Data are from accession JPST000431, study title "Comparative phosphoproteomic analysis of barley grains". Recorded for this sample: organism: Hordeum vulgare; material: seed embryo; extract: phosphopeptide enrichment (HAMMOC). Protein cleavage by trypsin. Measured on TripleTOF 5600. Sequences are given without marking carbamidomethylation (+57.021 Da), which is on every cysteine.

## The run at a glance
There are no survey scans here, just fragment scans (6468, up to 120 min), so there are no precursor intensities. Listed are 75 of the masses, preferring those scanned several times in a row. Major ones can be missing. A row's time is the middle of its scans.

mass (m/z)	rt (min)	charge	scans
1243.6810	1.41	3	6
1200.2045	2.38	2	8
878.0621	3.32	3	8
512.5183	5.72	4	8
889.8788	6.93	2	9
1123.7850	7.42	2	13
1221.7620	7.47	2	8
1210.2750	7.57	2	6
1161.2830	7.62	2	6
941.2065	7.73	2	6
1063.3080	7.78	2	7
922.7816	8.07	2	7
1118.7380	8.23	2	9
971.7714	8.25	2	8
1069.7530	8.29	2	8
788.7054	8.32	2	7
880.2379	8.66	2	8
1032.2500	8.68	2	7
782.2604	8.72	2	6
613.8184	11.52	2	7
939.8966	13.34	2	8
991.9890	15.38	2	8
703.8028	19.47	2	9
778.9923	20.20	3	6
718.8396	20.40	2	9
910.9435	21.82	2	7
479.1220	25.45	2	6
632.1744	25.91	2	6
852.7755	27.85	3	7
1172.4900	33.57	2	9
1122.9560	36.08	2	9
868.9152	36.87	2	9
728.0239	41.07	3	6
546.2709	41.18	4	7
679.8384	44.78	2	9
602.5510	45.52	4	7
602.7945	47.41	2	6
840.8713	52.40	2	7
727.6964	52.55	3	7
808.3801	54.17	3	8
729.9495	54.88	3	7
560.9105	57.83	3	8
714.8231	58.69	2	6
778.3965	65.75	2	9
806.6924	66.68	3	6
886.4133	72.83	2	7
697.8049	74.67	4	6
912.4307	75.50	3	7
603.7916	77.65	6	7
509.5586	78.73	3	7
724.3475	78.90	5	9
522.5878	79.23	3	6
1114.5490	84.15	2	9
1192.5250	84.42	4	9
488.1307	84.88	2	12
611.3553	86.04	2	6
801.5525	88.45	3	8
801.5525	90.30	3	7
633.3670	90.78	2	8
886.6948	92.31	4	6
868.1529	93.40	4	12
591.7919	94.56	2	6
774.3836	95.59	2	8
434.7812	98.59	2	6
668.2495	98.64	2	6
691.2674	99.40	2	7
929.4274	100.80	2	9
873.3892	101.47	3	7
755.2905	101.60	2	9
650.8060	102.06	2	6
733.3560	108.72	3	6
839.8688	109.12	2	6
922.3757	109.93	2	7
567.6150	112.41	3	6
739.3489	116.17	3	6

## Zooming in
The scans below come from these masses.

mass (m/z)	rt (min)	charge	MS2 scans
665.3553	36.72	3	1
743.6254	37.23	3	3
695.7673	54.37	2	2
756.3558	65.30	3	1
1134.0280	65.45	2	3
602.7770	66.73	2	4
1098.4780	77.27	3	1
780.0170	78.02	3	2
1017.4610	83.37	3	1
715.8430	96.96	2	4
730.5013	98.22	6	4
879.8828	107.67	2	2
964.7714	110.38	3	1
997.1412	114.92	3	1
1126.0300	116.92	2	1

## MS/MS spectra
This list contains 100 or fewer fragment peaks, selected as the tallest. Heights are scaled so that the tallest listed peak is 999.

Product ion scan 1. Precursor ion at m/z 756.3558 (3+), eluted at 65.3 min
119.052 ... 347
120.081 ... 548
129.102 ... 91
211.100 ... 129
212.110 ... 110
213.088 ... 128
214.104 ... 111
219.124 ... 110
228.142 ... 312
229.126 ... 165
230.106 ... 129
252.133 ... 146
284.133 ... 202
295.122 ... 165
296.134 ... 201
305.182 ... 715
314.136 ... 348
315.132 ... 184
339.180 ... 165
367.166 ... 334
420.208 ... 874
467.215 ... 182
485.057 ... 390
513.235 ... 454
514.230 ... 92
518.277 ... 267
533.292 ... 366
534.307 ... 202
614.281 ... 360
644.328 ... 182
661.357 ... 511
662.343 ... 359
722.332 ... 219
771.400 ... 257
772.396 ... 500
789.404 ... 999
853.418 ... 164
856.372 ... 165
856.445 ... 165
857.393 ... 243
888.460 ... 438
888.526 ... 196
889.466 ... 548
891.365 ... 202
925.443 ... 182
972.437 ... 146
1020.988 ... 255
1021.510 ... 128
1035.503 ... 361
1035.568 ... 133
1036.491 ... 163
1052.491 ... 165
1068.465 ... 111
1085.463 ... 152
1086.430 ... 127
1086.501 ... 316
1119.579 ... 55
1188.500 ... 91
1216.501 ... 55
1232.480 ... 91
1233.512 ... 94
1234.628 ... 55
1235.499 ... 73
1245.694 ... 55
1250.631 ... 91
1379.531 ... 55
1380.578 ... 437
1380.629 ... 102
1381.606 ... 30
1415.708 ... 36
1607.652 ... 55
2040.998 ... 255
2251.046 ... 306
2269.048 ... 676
Assigned peaks: y7 = 789.40, y4 = 420.21, y3 = 305.18, imm(F) = 120.08, y6 = 661.36, y7-NH3 = 772.40, b5 = 513.24, y5 = 533.29, y9 = 1035.50, b6 = 614.28, b3 = 314.14, b4-H2O = 367.17, y7-H2O = 771.40, y6-NH3 = 644.33, b10 = 1085.46, b2 = 213.09, b10-NH3 = 1068.47, y1-H2O = 129.10
Putative peptide: DPTAQTEIDNFM(+15.99)VQQLDGTK (50%) / DPTAQTELDNFM(+15.99)VQQLDGTK (50%)
The I/L forms fit the peaks equally well.

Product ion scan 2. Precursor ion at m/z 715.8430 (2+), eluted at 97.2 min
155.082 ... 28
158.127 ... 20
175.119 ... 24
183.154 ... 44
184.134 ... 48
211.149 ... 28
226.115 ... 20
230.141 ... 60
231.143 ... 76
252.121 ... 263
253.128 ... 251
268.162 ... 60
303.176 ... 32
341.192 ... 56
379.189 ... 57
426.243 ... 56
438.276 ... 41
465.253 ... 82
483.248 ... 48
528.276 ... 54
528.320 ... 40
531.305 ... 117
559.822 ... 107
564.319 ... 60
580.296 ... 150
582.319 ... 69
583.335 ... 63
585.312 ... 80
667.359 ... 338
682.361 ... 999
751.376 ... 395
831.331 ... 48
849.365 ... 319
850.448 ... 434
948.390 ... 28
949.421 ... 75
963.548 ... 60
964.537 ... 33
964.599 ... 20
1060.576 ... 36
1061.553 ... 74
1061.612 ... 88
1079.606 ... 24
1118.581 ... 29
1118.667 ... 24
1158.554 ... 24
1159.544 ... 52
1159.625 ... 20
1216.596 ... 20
Assigned peaks: y6 = 682.36, y8-H3PO4 = 850.45, y7-H3PO4 = 751.38, y7 = 849.37, b6-H2O = 465.25, y5 = 585.31, b7 = 582.32, y9-H3PO4 = 963.55, internal-GPL = 268.16, b7-H2O = 564.32, b6 = 483.25, y10-H3PO4 = 1060.58, y2 = 303.18, internal-GP = 155.08, y1 = 175.12, y10 = 1158.55
Putative peptide: GSAGPLVS(+79.97)PGPQQR (99%)

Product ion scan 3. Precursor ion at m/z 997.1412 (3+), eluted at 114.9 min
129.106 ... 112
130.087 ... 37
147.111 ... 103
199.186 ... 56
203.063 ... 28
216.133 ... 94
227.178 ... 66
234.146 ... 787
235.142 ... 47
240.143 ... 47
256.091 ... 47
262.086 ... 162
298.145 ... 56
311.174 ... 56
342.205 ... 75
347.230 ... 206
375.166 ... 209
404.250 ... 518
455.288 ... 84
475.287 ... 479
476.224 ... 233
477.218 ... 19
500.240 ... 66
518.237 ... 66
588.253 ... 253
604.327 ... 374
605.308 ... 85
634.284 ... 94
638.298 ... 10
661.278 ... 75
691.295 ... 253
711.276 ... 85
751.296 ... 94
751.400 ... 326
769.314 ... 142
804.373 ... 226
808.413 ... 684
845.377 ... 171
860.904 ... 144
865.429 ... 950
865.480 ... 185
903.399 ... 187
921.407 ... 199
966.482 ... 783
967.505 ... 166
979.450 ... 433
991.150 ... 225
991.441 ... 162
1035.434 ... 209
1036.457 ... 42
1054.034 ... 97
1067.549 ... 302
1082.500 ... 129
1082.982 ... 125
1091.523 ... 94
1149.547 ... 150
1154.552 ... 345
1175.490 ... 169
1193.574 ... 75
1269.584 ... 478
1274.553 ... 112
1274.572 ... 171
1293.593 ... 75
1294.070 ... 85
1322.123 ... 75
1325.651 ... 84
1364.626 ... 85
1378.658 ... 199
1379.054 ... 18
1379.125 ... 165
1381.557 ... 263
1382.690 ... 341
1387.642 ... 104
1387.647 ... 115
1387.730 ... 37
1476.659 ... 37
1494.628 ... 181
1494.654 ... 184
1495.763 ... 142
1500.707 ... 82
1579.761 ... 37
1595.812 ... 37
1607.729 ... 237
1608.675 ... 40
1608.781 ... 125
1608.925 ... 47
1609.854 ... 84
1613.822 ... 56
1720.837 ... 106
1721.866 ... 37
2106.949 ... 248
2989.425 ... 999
Assigned peaks: p = 2989.43, y9 = 865.43, y2 = 234.15, y10 = 966.48, y8 = 808.41, y4 = 404.25, y5 = 475.29, y13 = 1269.58, y6 = 604.33, y12 = 1154.55, y14 = 1382.69, y7 = 751.40, y11 = 1067.55, b13 = 1381.56, b20-H2O = 2106.95, b15 = 1607.73, p-H2O(3+) = 991.15, y3 = 347.23, b14 = 1494.65, y15 = 1495.76, b16 = 1720.84, y1 = 147.11, y21-H2O(2+) = 1054.03, y2-H2O = 216.13, internal-LIID = 455.29, y1-NH3 = 130.09, b14-H2O = 1476.66
Putative peptide: NM(+31.99)ITGTSQADCAVLIIDSTTGGFEAGISK (75%)

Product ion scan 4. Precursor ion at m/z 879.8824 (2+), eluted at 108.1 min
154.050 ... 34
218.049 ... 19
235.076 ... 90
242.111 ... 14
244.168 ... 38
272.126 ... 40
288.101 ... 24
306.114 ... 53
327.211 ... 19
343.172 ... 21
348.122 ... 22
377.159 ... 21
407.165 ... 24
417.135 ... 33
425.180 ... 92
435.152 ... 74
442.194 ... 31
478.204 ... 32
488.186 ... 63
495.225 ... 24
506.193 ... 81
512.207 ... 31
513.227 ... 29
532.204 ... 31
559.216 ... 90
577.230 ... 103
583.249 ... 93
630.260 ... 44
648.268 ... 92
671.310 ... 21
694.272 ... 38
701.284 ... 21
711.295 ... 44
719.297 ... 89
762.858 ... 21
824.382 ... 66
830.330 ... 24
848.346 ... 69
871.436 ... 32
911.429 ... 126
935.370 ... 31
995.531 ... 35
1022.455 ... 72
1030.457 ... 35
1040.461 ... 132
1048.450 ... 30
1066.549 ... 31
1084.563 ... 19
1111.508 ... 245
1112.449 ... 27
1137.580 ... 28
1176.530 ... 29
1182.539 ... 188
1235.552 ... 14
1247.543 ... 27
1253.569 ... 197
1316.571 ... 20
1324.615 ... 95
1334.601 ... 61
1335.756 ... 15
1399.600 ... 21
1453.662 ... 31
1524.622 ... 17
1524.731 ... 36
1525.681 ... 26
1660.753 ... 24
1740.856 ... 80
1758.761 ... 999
Assigned peaks: p = 1758.76, y10 = 1111.51, y12 = 1253.57, y11 = 1182.54, y9 = 1040.46, y8 = 911.43, b6 = 577.23, y13 = 1324.62, y5 = 583.25, y3 = 425.18, b7 = 648.27, b2 = 235.08, b6-H2O = 559.22, b8 = 719.30, b5 = 506.19, b4 = 435.15, y9-H2O = 1022.46, b9 = 848.35, y7 = 824.38, b5-H2O = 488.19, b14 = 1334.60, b3 = 306.11, y6 = 711.30, b7-H2O = 630.26, internal-AEA = 272.13, y2 = 244.17, y6-NH3 = 694.27, b11-H2O = 1030.46, b10 = 935.37, y14 = 1453.66, b5-CH4SO = 442.19, y4 = 512.21, b11 = 1048.45, b12 = 1176.53, b6-CH4SO = 513.23, b13 = 1247.54, b3-H2O = 288.10, y3-H2O = 407.17, b9-H2O = 830.33, internal-M(+15.99)AE = 348.12, b8-H2O = 701.28, y15(2+) = 762.86, b14-H2O = 1316.57, y11-H3PO4 = 1084.56, b3-CH4SO = 242.11, y12-H2O = 1235.55
Putative peptide: SM(+15.99)AEAAAAESLQAST(+79.97)PK (95%)

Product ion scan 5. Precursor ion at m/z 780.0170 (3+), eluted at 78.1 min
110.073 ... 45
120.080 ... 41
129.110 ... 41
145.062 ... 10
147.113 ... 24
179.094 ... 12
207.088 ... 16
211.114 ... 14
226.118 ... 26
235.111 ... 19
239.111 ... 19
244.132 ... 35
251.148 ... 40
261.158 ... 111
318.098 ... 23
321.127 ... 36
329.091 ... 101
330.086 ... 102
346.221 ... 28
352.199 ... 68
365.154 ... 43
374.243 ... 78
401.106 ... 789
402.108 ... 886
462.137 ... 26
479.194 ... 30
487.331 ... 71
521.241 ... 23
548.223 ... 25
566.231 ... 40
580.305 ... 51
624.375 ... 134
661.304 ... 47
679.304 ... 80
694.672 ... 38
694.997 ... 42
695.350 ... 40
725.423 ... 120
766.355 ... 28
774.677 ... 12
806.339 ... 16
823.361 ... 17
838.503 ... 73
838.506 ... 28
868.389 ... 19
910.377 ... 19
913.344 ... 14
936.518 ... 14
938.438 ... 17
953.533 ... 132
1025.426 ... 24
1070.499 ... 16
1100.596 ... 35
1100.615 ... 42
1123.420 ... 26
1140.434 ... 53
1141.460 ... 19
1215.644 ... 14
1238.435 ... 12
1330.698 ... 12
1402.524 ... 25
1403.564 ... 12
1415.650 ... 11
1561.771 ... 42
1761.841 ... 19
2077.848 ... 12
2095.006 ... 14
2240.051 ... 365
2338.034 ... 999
Assigned peaks: p = 2338.03, y5 = 624.38, y8 = 953.53, y6 = 725.42, y2 = 261.16, b7-H3PO4 = 679.30, y3 = 374.24, y4 = 487.33, internal-LTH = 352.20, b12-H3PO4 = 1140.43, imm(H) = 110.07, b4-H3PO4 = 365.15, y9 = 1100.62, y14 = 1561.77, imm(F) = 120.08, b6-H3PO4 = 566.23, y2-NH3 = 244.13, b5-H3PO4 = 479.19, y7 = 838.51, b8-H3PO4 = 766.36, b11 = 1123.42, b14-H3PO4 = 1402.52, y1 = 147.11, b11-H3PO4 = 1025.43, y16 = 1761.84, b9-H3PO4 = 823.36, y8-NH3 = 936.52, y10 = 1215.64, b12 = 1238.44, b19 = 2077.85
Putative peptide: S(+79.97)ASHNSLSGSDDFDLTHLLNK (60%) / SAS(+79.97)HNSLSGSDDFDLTHLLNK (30%) / SASHNS(+79.97)LSGSDDFDLTHLLNK (5%)
These differ only in where the modification sits.

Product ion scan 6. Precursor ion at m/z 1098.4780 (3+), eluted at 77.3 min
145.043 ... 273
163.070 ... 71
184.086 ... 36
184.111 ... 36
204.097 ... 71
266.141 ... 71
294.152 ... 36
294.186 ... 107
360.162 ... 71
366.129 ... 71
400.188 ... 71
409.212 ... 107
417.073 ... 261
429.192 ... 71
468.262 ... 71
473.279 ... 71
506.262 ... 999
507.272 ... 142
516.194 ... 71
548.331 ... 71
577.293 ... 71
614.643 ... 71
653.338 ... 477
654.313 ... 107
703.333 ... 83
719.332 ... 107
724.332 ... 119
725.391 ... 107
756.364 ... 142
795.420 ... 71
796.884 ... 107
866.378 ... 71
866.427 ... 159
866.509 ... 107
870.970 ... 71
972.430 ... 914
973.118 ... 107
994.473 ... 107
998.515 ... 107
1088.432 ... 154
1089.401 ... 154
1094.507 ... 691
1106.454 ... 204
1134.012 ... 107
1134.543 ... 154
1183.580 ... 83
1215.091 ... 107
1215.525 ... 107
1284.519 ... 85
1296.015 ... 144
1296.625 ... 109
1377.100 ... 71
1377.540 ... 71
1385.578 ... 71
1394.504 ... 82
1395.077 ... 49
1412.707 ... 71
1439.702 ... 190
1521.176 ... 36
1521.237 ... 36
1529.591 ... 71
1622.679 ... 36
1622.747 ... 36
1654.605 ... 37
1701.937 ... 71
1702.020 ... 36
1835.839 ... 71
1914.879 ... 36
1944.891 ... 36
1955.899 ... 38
Assigned peaks: y4 = 506.26, y21(2+) = 1094.51, y5 = 653.34, b10 = 1106.45, y8 = 866.43, b10-H2O = 1088.43, b10-NH3 = 1089.40, y2 = 294.19, y3 = 409.21, b5-H2O = 516.19, y7 = 795.42, b13 = 1377.54
Putative peptide: SSTEEANNSWPSSPVAASQTS(+79.97)TQAAAFPDFK (20%) / SSTEEANNSWPSSPVAASQTST(+79.97)QAAAFPDFK (15%) / SSTEEANNSWPSSPVAASQT(+79.97)STQAAAFPDFK (10%) / SSTEEANNSWPSSPVAAS(+79.97)QTSTQAAAFPDFK (5%)
These differ only in where the modification sits.

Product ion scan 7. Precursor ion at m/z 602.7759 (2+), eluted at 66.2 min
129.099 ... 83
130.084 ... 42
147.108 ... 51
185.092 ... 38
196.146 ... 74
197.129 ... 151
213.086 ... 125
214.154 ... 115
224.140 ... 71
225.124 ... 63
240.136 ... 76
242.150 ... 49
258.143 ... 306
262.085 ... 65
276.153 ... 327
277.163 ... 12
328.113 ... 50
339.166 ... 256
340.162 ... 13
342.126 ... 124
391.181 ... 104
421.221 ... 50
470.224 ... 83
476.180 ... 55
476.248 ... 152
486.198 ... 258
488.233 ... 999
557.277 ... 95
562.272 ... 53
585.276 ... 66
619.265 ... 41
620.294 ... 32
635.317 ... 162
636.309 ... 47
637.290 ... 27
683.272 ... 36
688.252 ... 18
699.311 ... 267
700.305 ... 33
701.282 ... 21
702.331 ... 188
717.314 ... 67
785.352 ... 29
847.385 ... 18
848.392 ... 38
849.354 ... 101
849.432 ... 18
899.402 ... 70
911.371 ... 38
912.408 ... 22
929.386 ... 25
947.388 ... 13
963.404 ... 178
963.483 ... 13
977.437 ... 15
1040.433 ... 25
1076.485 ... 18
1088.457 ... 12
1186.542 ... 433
Assigned peaks: y4 = 488.23, y2 = 276.15, y2-H2O = 258.14, b6-H2O = 699.31, b4-NH3 = 486.20, b3-NH3 = 339.17, y6 = 702.33, y8 = 963.40, internal-DP = 213.09, internal-PDE = 342.13, a2 = 214.15, y3 = 391.18, y7 = 849.35, y4-H2O = 470.22, b2-H2O = 224.14, y8-CH4SO = 899.40, b6 = 717.31, b5-NH3 = 585.28, internal-NM(+15.99) = 262.09, b2-NH3 = 225.12, internal-NM(+15.99)VD = 476.18, internal-DPD = 328.11, b2 = 242.15, y1-NH3 = 130.08, b8-H2O = 911.37, internal-DP-CO = 185.09, b6-NH3 = 700.31, b9-H2O = 1040.43, b8 = 929.39, y9 = 1076.49
Putative peptide: QLNM(+15.99)VDPDEK (90%)

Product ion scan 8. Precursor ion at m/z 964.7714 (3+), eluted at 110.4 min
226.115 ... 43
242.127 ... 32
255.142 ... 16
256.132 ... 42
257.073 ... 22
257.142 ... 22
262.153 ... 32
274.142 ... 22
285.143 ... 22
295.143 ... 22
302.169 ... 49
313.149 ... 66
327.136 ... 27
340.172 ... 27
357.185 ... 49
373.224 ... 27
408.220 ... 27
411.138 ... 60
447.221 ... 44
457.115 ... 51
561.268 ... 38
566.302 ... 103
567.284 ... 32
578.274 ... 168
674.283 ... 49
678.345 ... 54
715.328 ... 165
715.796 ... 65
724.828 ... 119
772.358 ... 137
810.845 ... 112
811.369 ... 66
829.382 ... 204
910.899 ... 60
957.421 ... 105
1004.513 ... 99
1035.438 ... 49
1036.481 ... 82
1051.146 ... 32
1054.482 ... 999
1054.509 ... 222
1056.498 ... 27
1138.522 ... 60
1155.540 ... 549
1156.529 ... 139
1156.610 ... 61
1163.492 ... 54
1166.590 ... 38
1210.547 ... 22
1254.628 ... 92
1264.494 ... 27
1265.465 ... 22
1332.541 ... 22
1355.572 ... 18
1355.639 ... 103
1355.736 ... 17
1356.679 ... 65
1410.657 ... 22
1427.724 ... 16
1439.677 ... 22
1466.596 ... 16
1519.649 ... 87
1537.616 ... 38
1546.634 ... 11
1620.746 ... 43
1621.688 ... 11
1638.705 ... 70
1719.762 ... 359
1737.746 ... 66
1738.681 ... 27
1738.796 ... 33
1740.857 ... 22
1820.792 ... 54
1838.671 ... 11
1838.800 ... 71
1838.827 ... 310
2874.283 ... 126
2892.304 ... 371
Assigned peaks: y12 = 1054.48, y13 = 1155.54, p = 2892.30, b19-H2O = 1719.76, b20 = 1838.83, y9 = 829.38, y13(2+) = 578.27, y7 = 715.33, y8 = 772.36, y11 = 957.42, y15 = 1355.64, b7-H3PO4 = 566.30, y14 = 1254.63, b17-H2O = 1519.65, y12-H2O = 1036.48, b18 = 1638.71, y9-H2O = 811.37, b4-H3PO4 = 313.15, b19 = 1737.75, y13-NH3 = 1138.52, b20-H2O = 1820.79, b13 = 1163.49, internal-TVT = 302.17, y4 = 447.22, internal-TPG = 256.13, y5 = 561.27, b20-H3PO4 = 1740.86, internal-ATT = 274.14, b17-H3PO4 = 1439.68, b16 = 1466.60, b18-NH3 = 1621.69
Putative peptide: ATGT(+79.97)PGVGAQDGATTTATVTPGAGGPGNGQDK (65%) / AT(+79.97)GTPGVGAQDGATTTATVTPGAGGPGNGQDK (10%) / ATGTPGVGAQDGAT(+79.97)TTATVTPGAGGPGNGQDK (5%) / ATGTPGVGAQDGATT(+79.97)TATVTPGAGGPGNGQDK (5%)
These differ only in where the modification sits.

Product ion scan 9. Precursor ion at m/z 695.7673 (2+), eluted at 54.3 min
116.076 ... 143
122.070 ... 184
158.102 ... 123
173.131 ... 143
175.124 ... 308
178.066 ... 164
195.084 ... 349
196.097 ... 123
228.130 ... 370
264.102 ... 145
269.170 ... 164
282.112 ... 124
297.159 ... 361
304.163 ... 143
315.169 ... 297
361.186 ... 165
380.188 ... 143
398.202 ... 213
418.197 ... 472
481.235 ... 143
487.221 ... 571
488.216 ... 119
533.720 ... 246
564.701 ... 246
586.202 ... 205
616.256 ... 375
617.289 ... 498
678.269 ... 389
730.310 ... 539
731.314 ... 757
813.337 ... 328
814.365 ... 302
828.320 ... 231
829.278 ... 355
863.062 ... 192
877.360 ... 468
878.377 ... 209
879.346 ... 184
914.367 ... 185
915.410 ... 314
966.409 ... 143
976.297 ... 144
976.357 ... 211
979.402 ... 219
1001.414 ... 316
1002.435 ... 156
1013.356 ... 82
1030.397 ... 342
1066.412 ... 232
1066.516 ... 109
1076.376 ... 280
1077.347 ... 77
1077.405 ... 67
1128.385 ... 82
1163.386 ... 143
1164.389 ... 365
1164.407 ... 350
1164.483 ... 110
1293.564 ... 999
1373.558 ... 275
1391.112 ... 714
Assigned peaks: y5-H3PO4 = 487.22, y7-H3PO4 = 730.31, y4 = 418.20, y8-H3PO4 = 877.36, b3 = 228.13, b4-H2O = 297.16, b4 = 315.17, y9 = 1076.38, b5-H2O = 398.20, y3 = 361.19, y2 = 304.16, y10 = 1163.39
Putative peptide: GGLSTM(+15.99)NES(+79.97)GGER (99%)

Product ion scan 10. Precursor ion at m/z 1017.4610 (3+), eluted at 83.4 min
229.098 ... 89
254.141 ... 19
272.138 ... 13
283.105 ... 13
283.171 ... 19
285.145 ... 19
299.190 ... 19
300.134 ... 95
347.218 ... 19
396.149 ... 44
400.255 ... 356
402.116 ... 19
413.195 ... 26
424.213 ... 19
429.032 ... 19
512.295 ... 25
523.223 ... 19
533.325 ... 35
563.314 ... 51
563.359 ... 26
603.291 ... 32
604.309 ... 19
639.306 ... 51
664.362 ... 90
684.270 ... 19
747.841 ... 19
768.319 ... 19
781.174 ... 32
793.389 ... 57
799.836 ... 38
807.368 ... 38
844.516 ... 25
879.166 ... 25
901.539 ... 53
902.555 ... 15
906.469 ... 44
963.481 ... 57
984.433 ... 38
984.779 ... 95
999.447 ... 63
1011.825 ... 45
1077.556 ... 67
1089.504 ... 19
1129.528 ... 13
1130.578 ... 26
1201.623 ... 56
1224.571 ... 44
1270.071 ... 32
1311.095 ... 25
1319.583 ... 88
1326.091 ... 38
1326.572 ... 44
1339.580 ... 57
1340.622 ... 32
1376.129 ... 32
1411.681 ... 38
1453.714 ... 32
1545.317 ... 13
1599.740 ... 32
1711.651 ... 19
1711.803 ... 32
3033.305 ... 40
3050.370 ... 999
Assigned peaks: y4 = 400.26, b3 = 300.13, y6 = 664.36, y23(2+) = 1319.58, y10 = 1077.56, y5 = 563.31, y11 = 1224.57, b23(2+) = 1326.09, y25(2+) = 1411.68, y22(2+) = 1270.07, y24(2+) = 1376.13, b15 = 1711.80, y23-NH3(2+) = 1311.10, a3 = 272.14, b3-NH3 = 283.11
Putative peptide: NNAIVCNIGHFDNEIDM(+15.99)NGLETYPGVK (90%)

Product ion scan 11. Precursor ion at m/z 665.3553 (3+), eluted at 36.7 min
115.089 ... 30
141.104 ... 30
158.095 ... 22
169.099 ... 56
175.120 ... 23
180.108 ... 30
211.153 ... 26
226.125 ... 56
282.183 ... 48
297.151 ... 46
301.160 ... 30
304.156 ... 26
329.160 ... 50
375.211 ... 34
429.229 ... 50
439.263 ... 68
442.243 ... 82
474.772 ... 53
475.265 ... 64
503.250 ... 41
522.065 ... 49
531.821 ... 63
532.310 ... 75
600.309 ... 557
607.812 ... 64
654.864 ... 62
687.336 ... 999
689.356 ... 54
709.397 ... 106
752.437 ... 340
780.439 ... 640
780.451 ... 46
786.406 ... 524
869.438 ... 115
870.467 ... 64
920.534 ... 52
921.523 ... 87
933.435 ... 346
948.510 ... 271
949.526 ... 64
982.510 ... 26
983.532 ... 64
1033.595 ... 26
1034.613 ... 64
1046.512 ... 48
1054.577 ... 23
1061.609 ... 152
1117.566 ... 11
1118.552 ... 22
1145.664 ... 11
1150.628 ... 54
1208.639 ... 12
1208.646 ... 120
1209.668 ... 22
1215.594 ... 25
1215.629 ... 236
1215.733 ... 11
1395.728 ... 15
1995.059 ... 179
Assigned peaks: y6 = 687.34, b8 = 780.44, y5 = 600.31, y7 = 786.41, y8 = 933.44, a8 = 752.44, b10 = 948.51, b11 = 1061.61, b12 = 1208.65, b7 = 709.40, b4 = 442.24, y11(2+) = 607.81, b14-NH3(2+) = 689.36, b10(2+) = 474.77, a10 = 920.53, b3 = 329.16, internal-PAL = 282.18, y9 = 1046.51, y4 = 503.25, a3 = 301.16, y2 = 304.16, y1 = 175.12, y1-NH3 = 158.10, y10 = 1117.57
Putative peptide: GDRLPLGAPALM(+15.99)VSPQAER (99%)

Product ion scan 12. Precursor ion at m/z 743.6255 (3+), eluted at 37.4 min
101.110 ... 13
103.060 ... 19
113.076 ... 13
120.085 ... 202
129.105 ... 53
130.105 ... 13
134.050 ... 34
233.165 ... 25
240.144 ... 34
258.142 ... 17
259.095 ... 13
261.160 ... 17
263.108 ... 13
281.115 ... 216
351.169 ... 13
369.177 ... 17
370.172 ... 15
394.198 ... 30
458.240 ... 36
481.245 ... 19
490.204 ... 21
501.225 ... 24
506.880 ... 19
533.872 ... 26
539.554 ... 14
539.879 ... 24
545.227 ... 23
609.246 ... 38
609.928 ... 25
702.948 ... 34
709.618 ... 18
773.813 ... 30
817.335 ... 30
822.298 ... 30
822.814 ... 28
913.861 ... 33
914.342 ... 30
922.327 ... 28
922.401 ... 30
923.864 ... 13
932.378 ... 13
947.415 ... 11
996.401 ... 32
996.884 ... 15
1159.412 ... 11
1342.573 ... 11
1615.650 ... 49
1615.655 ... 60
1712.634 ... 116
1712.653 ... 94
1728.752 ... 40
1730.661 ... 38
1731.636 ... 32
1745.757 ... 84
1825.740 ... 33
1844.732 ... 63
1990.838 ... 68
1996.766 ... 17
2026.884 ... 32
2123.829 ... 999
Assigned peaks: none
Putative peptide: unassigned

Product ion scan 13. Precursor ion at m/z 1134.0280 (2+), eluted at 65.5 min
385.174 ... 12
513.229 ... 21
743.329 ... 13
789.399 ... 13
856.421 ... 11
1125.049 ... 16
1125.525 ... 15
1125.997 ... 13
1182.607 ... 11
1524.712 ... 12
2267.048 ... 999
Assigned peaks: p = 2267.05, b5 = 513.23, p-NH3(2+) = 1125.53, y7 = 789.40, b7 = 743.33, b4 = 385.17, y13 = 1524.71, b8 = 856.42
Putative peptide: DPTAQTEIDNFM(+15.99)VQQLDGTK (45%) / DPTAQTELDNFM(+15.99)VQQLDGTK (45%)
The I/L forms fit the peaks equally well.

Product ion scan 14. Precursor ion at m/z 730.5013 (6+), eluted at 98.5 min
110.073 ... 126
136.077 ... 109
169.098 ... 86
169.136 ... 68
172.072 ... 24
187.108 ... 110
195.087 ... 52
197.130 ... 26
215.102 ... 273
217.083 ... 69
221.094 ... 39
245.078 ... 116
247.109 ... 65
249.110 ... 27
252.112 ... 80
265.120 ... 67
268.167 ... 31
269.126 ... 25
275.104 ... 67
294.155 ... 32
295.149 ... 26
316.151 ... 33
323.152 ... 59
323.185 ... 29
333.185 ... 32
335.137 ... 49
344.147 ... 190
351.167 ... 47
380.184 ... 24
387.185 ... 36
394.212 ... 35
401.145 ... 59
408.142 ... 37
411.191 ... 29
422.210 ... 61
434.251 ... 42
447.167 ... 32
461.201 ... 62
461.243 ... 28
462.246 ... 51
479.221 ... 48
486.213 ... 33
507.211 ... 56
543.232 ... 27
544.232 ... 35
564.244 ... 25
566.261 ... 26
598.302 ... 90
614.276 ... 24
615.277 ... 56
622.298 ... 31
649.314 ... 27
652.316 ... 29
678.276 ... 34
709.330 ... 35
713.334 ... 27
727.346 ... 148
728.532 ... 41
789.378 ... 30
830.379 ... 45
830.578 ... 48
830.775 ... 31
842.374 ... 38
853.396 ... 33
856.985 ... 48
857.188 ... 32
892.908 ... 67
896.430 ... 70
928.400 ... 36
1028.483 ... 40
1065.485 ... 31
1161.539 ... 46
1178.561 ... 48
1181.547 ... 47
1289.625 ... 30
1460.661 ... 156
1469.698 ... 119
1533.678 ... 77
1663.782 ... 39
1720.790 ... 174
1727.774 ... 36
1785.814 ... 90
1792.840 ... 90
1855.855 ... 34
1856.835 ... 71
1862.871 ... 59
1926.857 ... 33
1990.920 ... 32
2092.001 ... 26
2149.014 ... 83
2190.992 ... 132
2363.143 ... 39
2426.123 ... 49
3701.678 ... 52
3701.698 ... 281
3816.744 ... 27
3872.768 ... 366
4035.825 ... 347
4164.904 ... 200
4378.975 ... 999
Assigned peaks: none
Putative peptide: no peptide assigned

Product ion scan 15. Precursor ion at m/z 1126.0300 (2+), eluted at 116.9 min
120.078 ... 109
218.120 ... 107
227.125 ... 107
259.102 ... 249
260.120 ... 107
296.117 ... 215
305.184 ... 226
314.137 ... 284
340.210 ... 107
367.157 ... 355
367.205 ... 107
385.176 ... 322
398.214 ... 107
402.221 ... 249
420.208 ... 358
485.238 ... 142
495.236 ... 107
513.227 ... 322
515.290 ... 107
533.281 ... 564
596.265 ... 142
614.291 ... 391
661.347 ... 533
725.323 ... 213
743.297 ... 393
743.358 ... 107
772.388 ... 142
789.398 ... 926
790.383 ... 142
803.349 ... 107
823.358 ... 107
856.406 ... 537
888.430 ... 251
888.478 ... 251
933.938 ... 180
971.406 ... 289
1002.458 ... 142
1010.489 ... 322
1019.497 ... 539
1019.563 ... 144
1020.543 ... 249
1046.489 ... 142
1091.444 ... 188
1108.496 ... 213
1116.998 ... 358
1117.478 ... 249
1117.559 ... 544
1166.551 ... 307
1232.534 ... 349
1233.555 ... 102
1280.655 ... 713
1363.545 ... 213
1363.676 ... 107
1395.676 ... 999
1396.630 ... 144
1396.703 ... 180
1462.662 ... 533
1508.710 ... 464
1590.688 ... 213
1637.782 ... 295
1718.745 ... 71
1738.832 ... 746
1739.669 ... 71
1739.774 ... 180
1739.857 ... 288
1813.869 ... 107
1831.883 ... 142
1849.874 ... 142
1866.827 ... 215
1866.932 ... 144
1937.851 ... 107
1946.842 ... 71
Assigned peaks: y12 = 1395.68, y7 = 789.40, y15 = 1738.83, y11 = 1280.66, b8 = 856.41, y6 = 661.35, b13 = 1462.66, y4 = 420.21, b4-H2O = 367.16, b11 = 1232.53, b4 = 385.18, b5 = 513.23, y14 = 1637.78, b3 = 314.14, y8 = 888.48, y3 = 305.18, b7-H2O = 725.32, b14 = 1590.69, y16(2+) = 933.94, a5 = 485.24, b6-H2O = 596.27, y7-NH3 = 772.39, b16 = 1831.88, y16-NH3 = 1849.87, imm(F) = 120.08, y5-H2O = 515.29, b16-H2O = 1813.87, b15 = 1718.75, b17 = 1946.84
Putative peptide: DPTAQTEIDNFMVQQLDGTK (50%) / DPTAQTELDNFMVQQLDGTK (50%)
The I/L forms fit the peaks equally well.

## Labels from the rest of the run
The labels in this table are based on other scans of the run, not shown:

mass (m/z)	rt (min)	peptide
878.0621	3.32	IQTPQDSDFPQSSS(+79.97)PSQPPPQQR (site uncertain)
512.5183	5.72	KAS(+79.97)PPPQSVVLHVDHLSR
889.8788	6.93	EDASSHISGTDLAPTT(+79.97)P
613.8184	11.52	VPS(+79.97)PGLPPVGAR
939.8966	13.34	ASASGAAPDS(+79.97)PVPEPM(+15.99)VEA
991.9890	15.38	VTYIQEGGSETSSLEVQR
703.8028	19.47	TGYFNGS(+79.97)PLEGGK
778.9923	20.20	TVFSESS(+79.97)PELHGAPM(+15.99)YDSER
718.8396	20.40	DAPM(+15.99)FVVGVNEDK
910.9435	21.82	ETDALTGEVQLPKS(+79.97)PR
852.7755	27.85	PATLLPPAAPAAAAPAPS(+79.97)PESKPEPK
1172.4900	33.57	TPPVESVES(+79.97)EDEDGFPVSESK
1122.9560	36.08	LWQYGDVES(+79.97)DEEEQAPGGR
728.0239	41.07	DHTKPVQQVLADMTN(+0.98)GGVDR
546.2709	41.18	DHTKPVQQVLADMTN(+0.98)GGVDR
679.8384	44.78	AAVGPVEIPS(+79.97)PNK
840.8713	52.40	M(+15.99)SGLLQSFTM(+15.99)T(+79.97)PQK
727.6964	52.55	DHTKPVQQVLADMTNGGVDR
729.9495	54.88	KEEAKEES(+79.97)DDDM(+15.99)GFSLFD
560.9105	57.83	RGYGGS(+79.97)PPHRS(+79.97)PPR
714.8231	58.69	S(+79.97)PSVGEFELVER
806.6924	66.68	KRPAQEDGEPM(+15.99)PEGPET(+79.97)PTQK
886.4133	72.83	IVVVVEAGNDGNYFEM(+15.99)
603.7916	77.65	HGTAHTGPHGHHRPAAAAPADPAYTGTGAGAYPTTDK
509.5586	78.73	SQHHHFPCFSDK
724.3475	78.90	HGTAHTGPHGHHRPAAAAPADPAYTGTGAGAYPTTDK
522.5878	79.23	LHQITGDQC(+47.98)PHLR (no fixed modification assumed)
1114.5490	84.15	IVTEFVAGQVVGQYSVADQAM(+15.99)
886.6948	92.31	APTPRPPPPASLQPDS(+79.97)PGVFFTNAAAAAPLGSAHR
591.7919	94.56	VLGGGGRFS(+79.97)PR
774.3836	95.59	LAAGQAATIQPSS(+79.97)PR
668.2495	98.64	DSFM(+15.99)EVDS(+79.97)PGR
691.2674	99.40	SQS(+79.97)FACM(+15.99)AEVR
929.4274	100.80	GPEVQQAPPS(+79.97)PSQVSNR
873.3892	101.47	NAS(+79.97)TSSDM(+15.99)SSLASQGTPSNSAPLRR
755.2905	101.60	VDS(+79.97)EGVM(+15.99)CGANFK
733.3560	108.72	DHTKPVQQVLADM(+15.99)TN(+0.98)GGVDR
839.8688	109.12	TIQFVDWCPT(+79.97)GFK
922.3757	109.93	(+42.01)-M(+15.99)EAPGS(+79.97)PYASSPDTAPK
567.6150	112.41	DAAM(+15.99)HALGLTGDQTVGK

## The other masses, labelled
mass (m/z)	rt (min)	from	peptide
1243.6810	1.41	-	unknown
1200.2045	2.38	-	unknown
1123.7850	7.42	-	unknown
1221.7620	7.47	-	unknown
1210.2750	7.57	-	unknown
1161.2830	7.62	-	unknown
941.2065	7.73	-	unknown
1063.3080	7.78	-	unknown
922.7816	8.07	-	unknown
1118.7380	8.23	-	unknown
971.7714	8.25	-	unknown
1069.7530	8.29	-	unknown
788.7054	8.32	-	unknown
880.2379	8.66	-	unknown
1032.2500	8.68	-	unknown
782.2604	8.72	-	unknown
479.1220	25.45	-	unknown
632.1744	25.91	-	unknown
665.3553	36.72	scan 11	GDRLPLGAPALM(+15.99)VSPQAER
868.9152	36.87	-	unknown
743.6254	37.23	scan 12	unknown
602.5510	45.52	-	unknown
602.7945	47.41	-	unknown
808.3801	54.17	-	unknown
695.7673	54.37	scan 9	GGLSTM(+15.99)NES(+79.97)GGER
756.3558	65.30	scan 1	DPTAQTEIDNFM(+15.99)VQQLDGTK (I or L uncertain)
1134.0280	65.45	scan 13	DPTAQTEIDNFM(+15.99)VQQLDGTK (I or L uncertain)
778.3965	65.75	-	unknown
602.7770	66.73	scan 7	QLNM(+15.99)VDPDEK
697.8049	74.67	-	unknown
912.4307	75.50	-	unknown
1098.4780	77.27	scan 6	SSTEEANNSWPSSPVAASQTS(+79.97)TQAAAFPDFK (only a guess)
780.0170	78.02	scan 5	S(+79.97)ASHNSLSGSDDFDLTHLLNK (site uncertain)
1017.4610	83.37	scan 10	NNAIVCNIGHFDNEIDM(+15.99)NGLETYPGVK
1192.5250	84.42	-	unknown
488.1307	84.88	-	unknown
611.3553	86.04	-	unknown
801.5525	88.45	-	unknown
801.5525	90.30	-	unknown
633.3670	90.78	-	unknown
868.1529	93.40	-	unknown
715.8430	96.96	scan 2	GSAGPLVS(+79.97)PGPQQR
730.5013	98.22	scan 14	unknown
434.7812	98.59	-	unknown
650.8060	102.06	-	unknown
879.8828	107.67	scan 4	SM(+15.99)AEAAAAESLQAST(+79.97)PK
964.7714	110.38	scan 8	ATGT(+79.97)PGVGAQDGATTTATVTPGAGGPGNGQDK (site uncertain)
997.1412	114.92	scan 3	NM(+31.99)ITGTSQADCAVLIIDSTTGGFEAGISK (uncertain)
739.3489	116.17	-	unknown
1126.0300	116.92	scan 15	DPTAQTEIDNFMVQQLDGTK (I or L uncertain)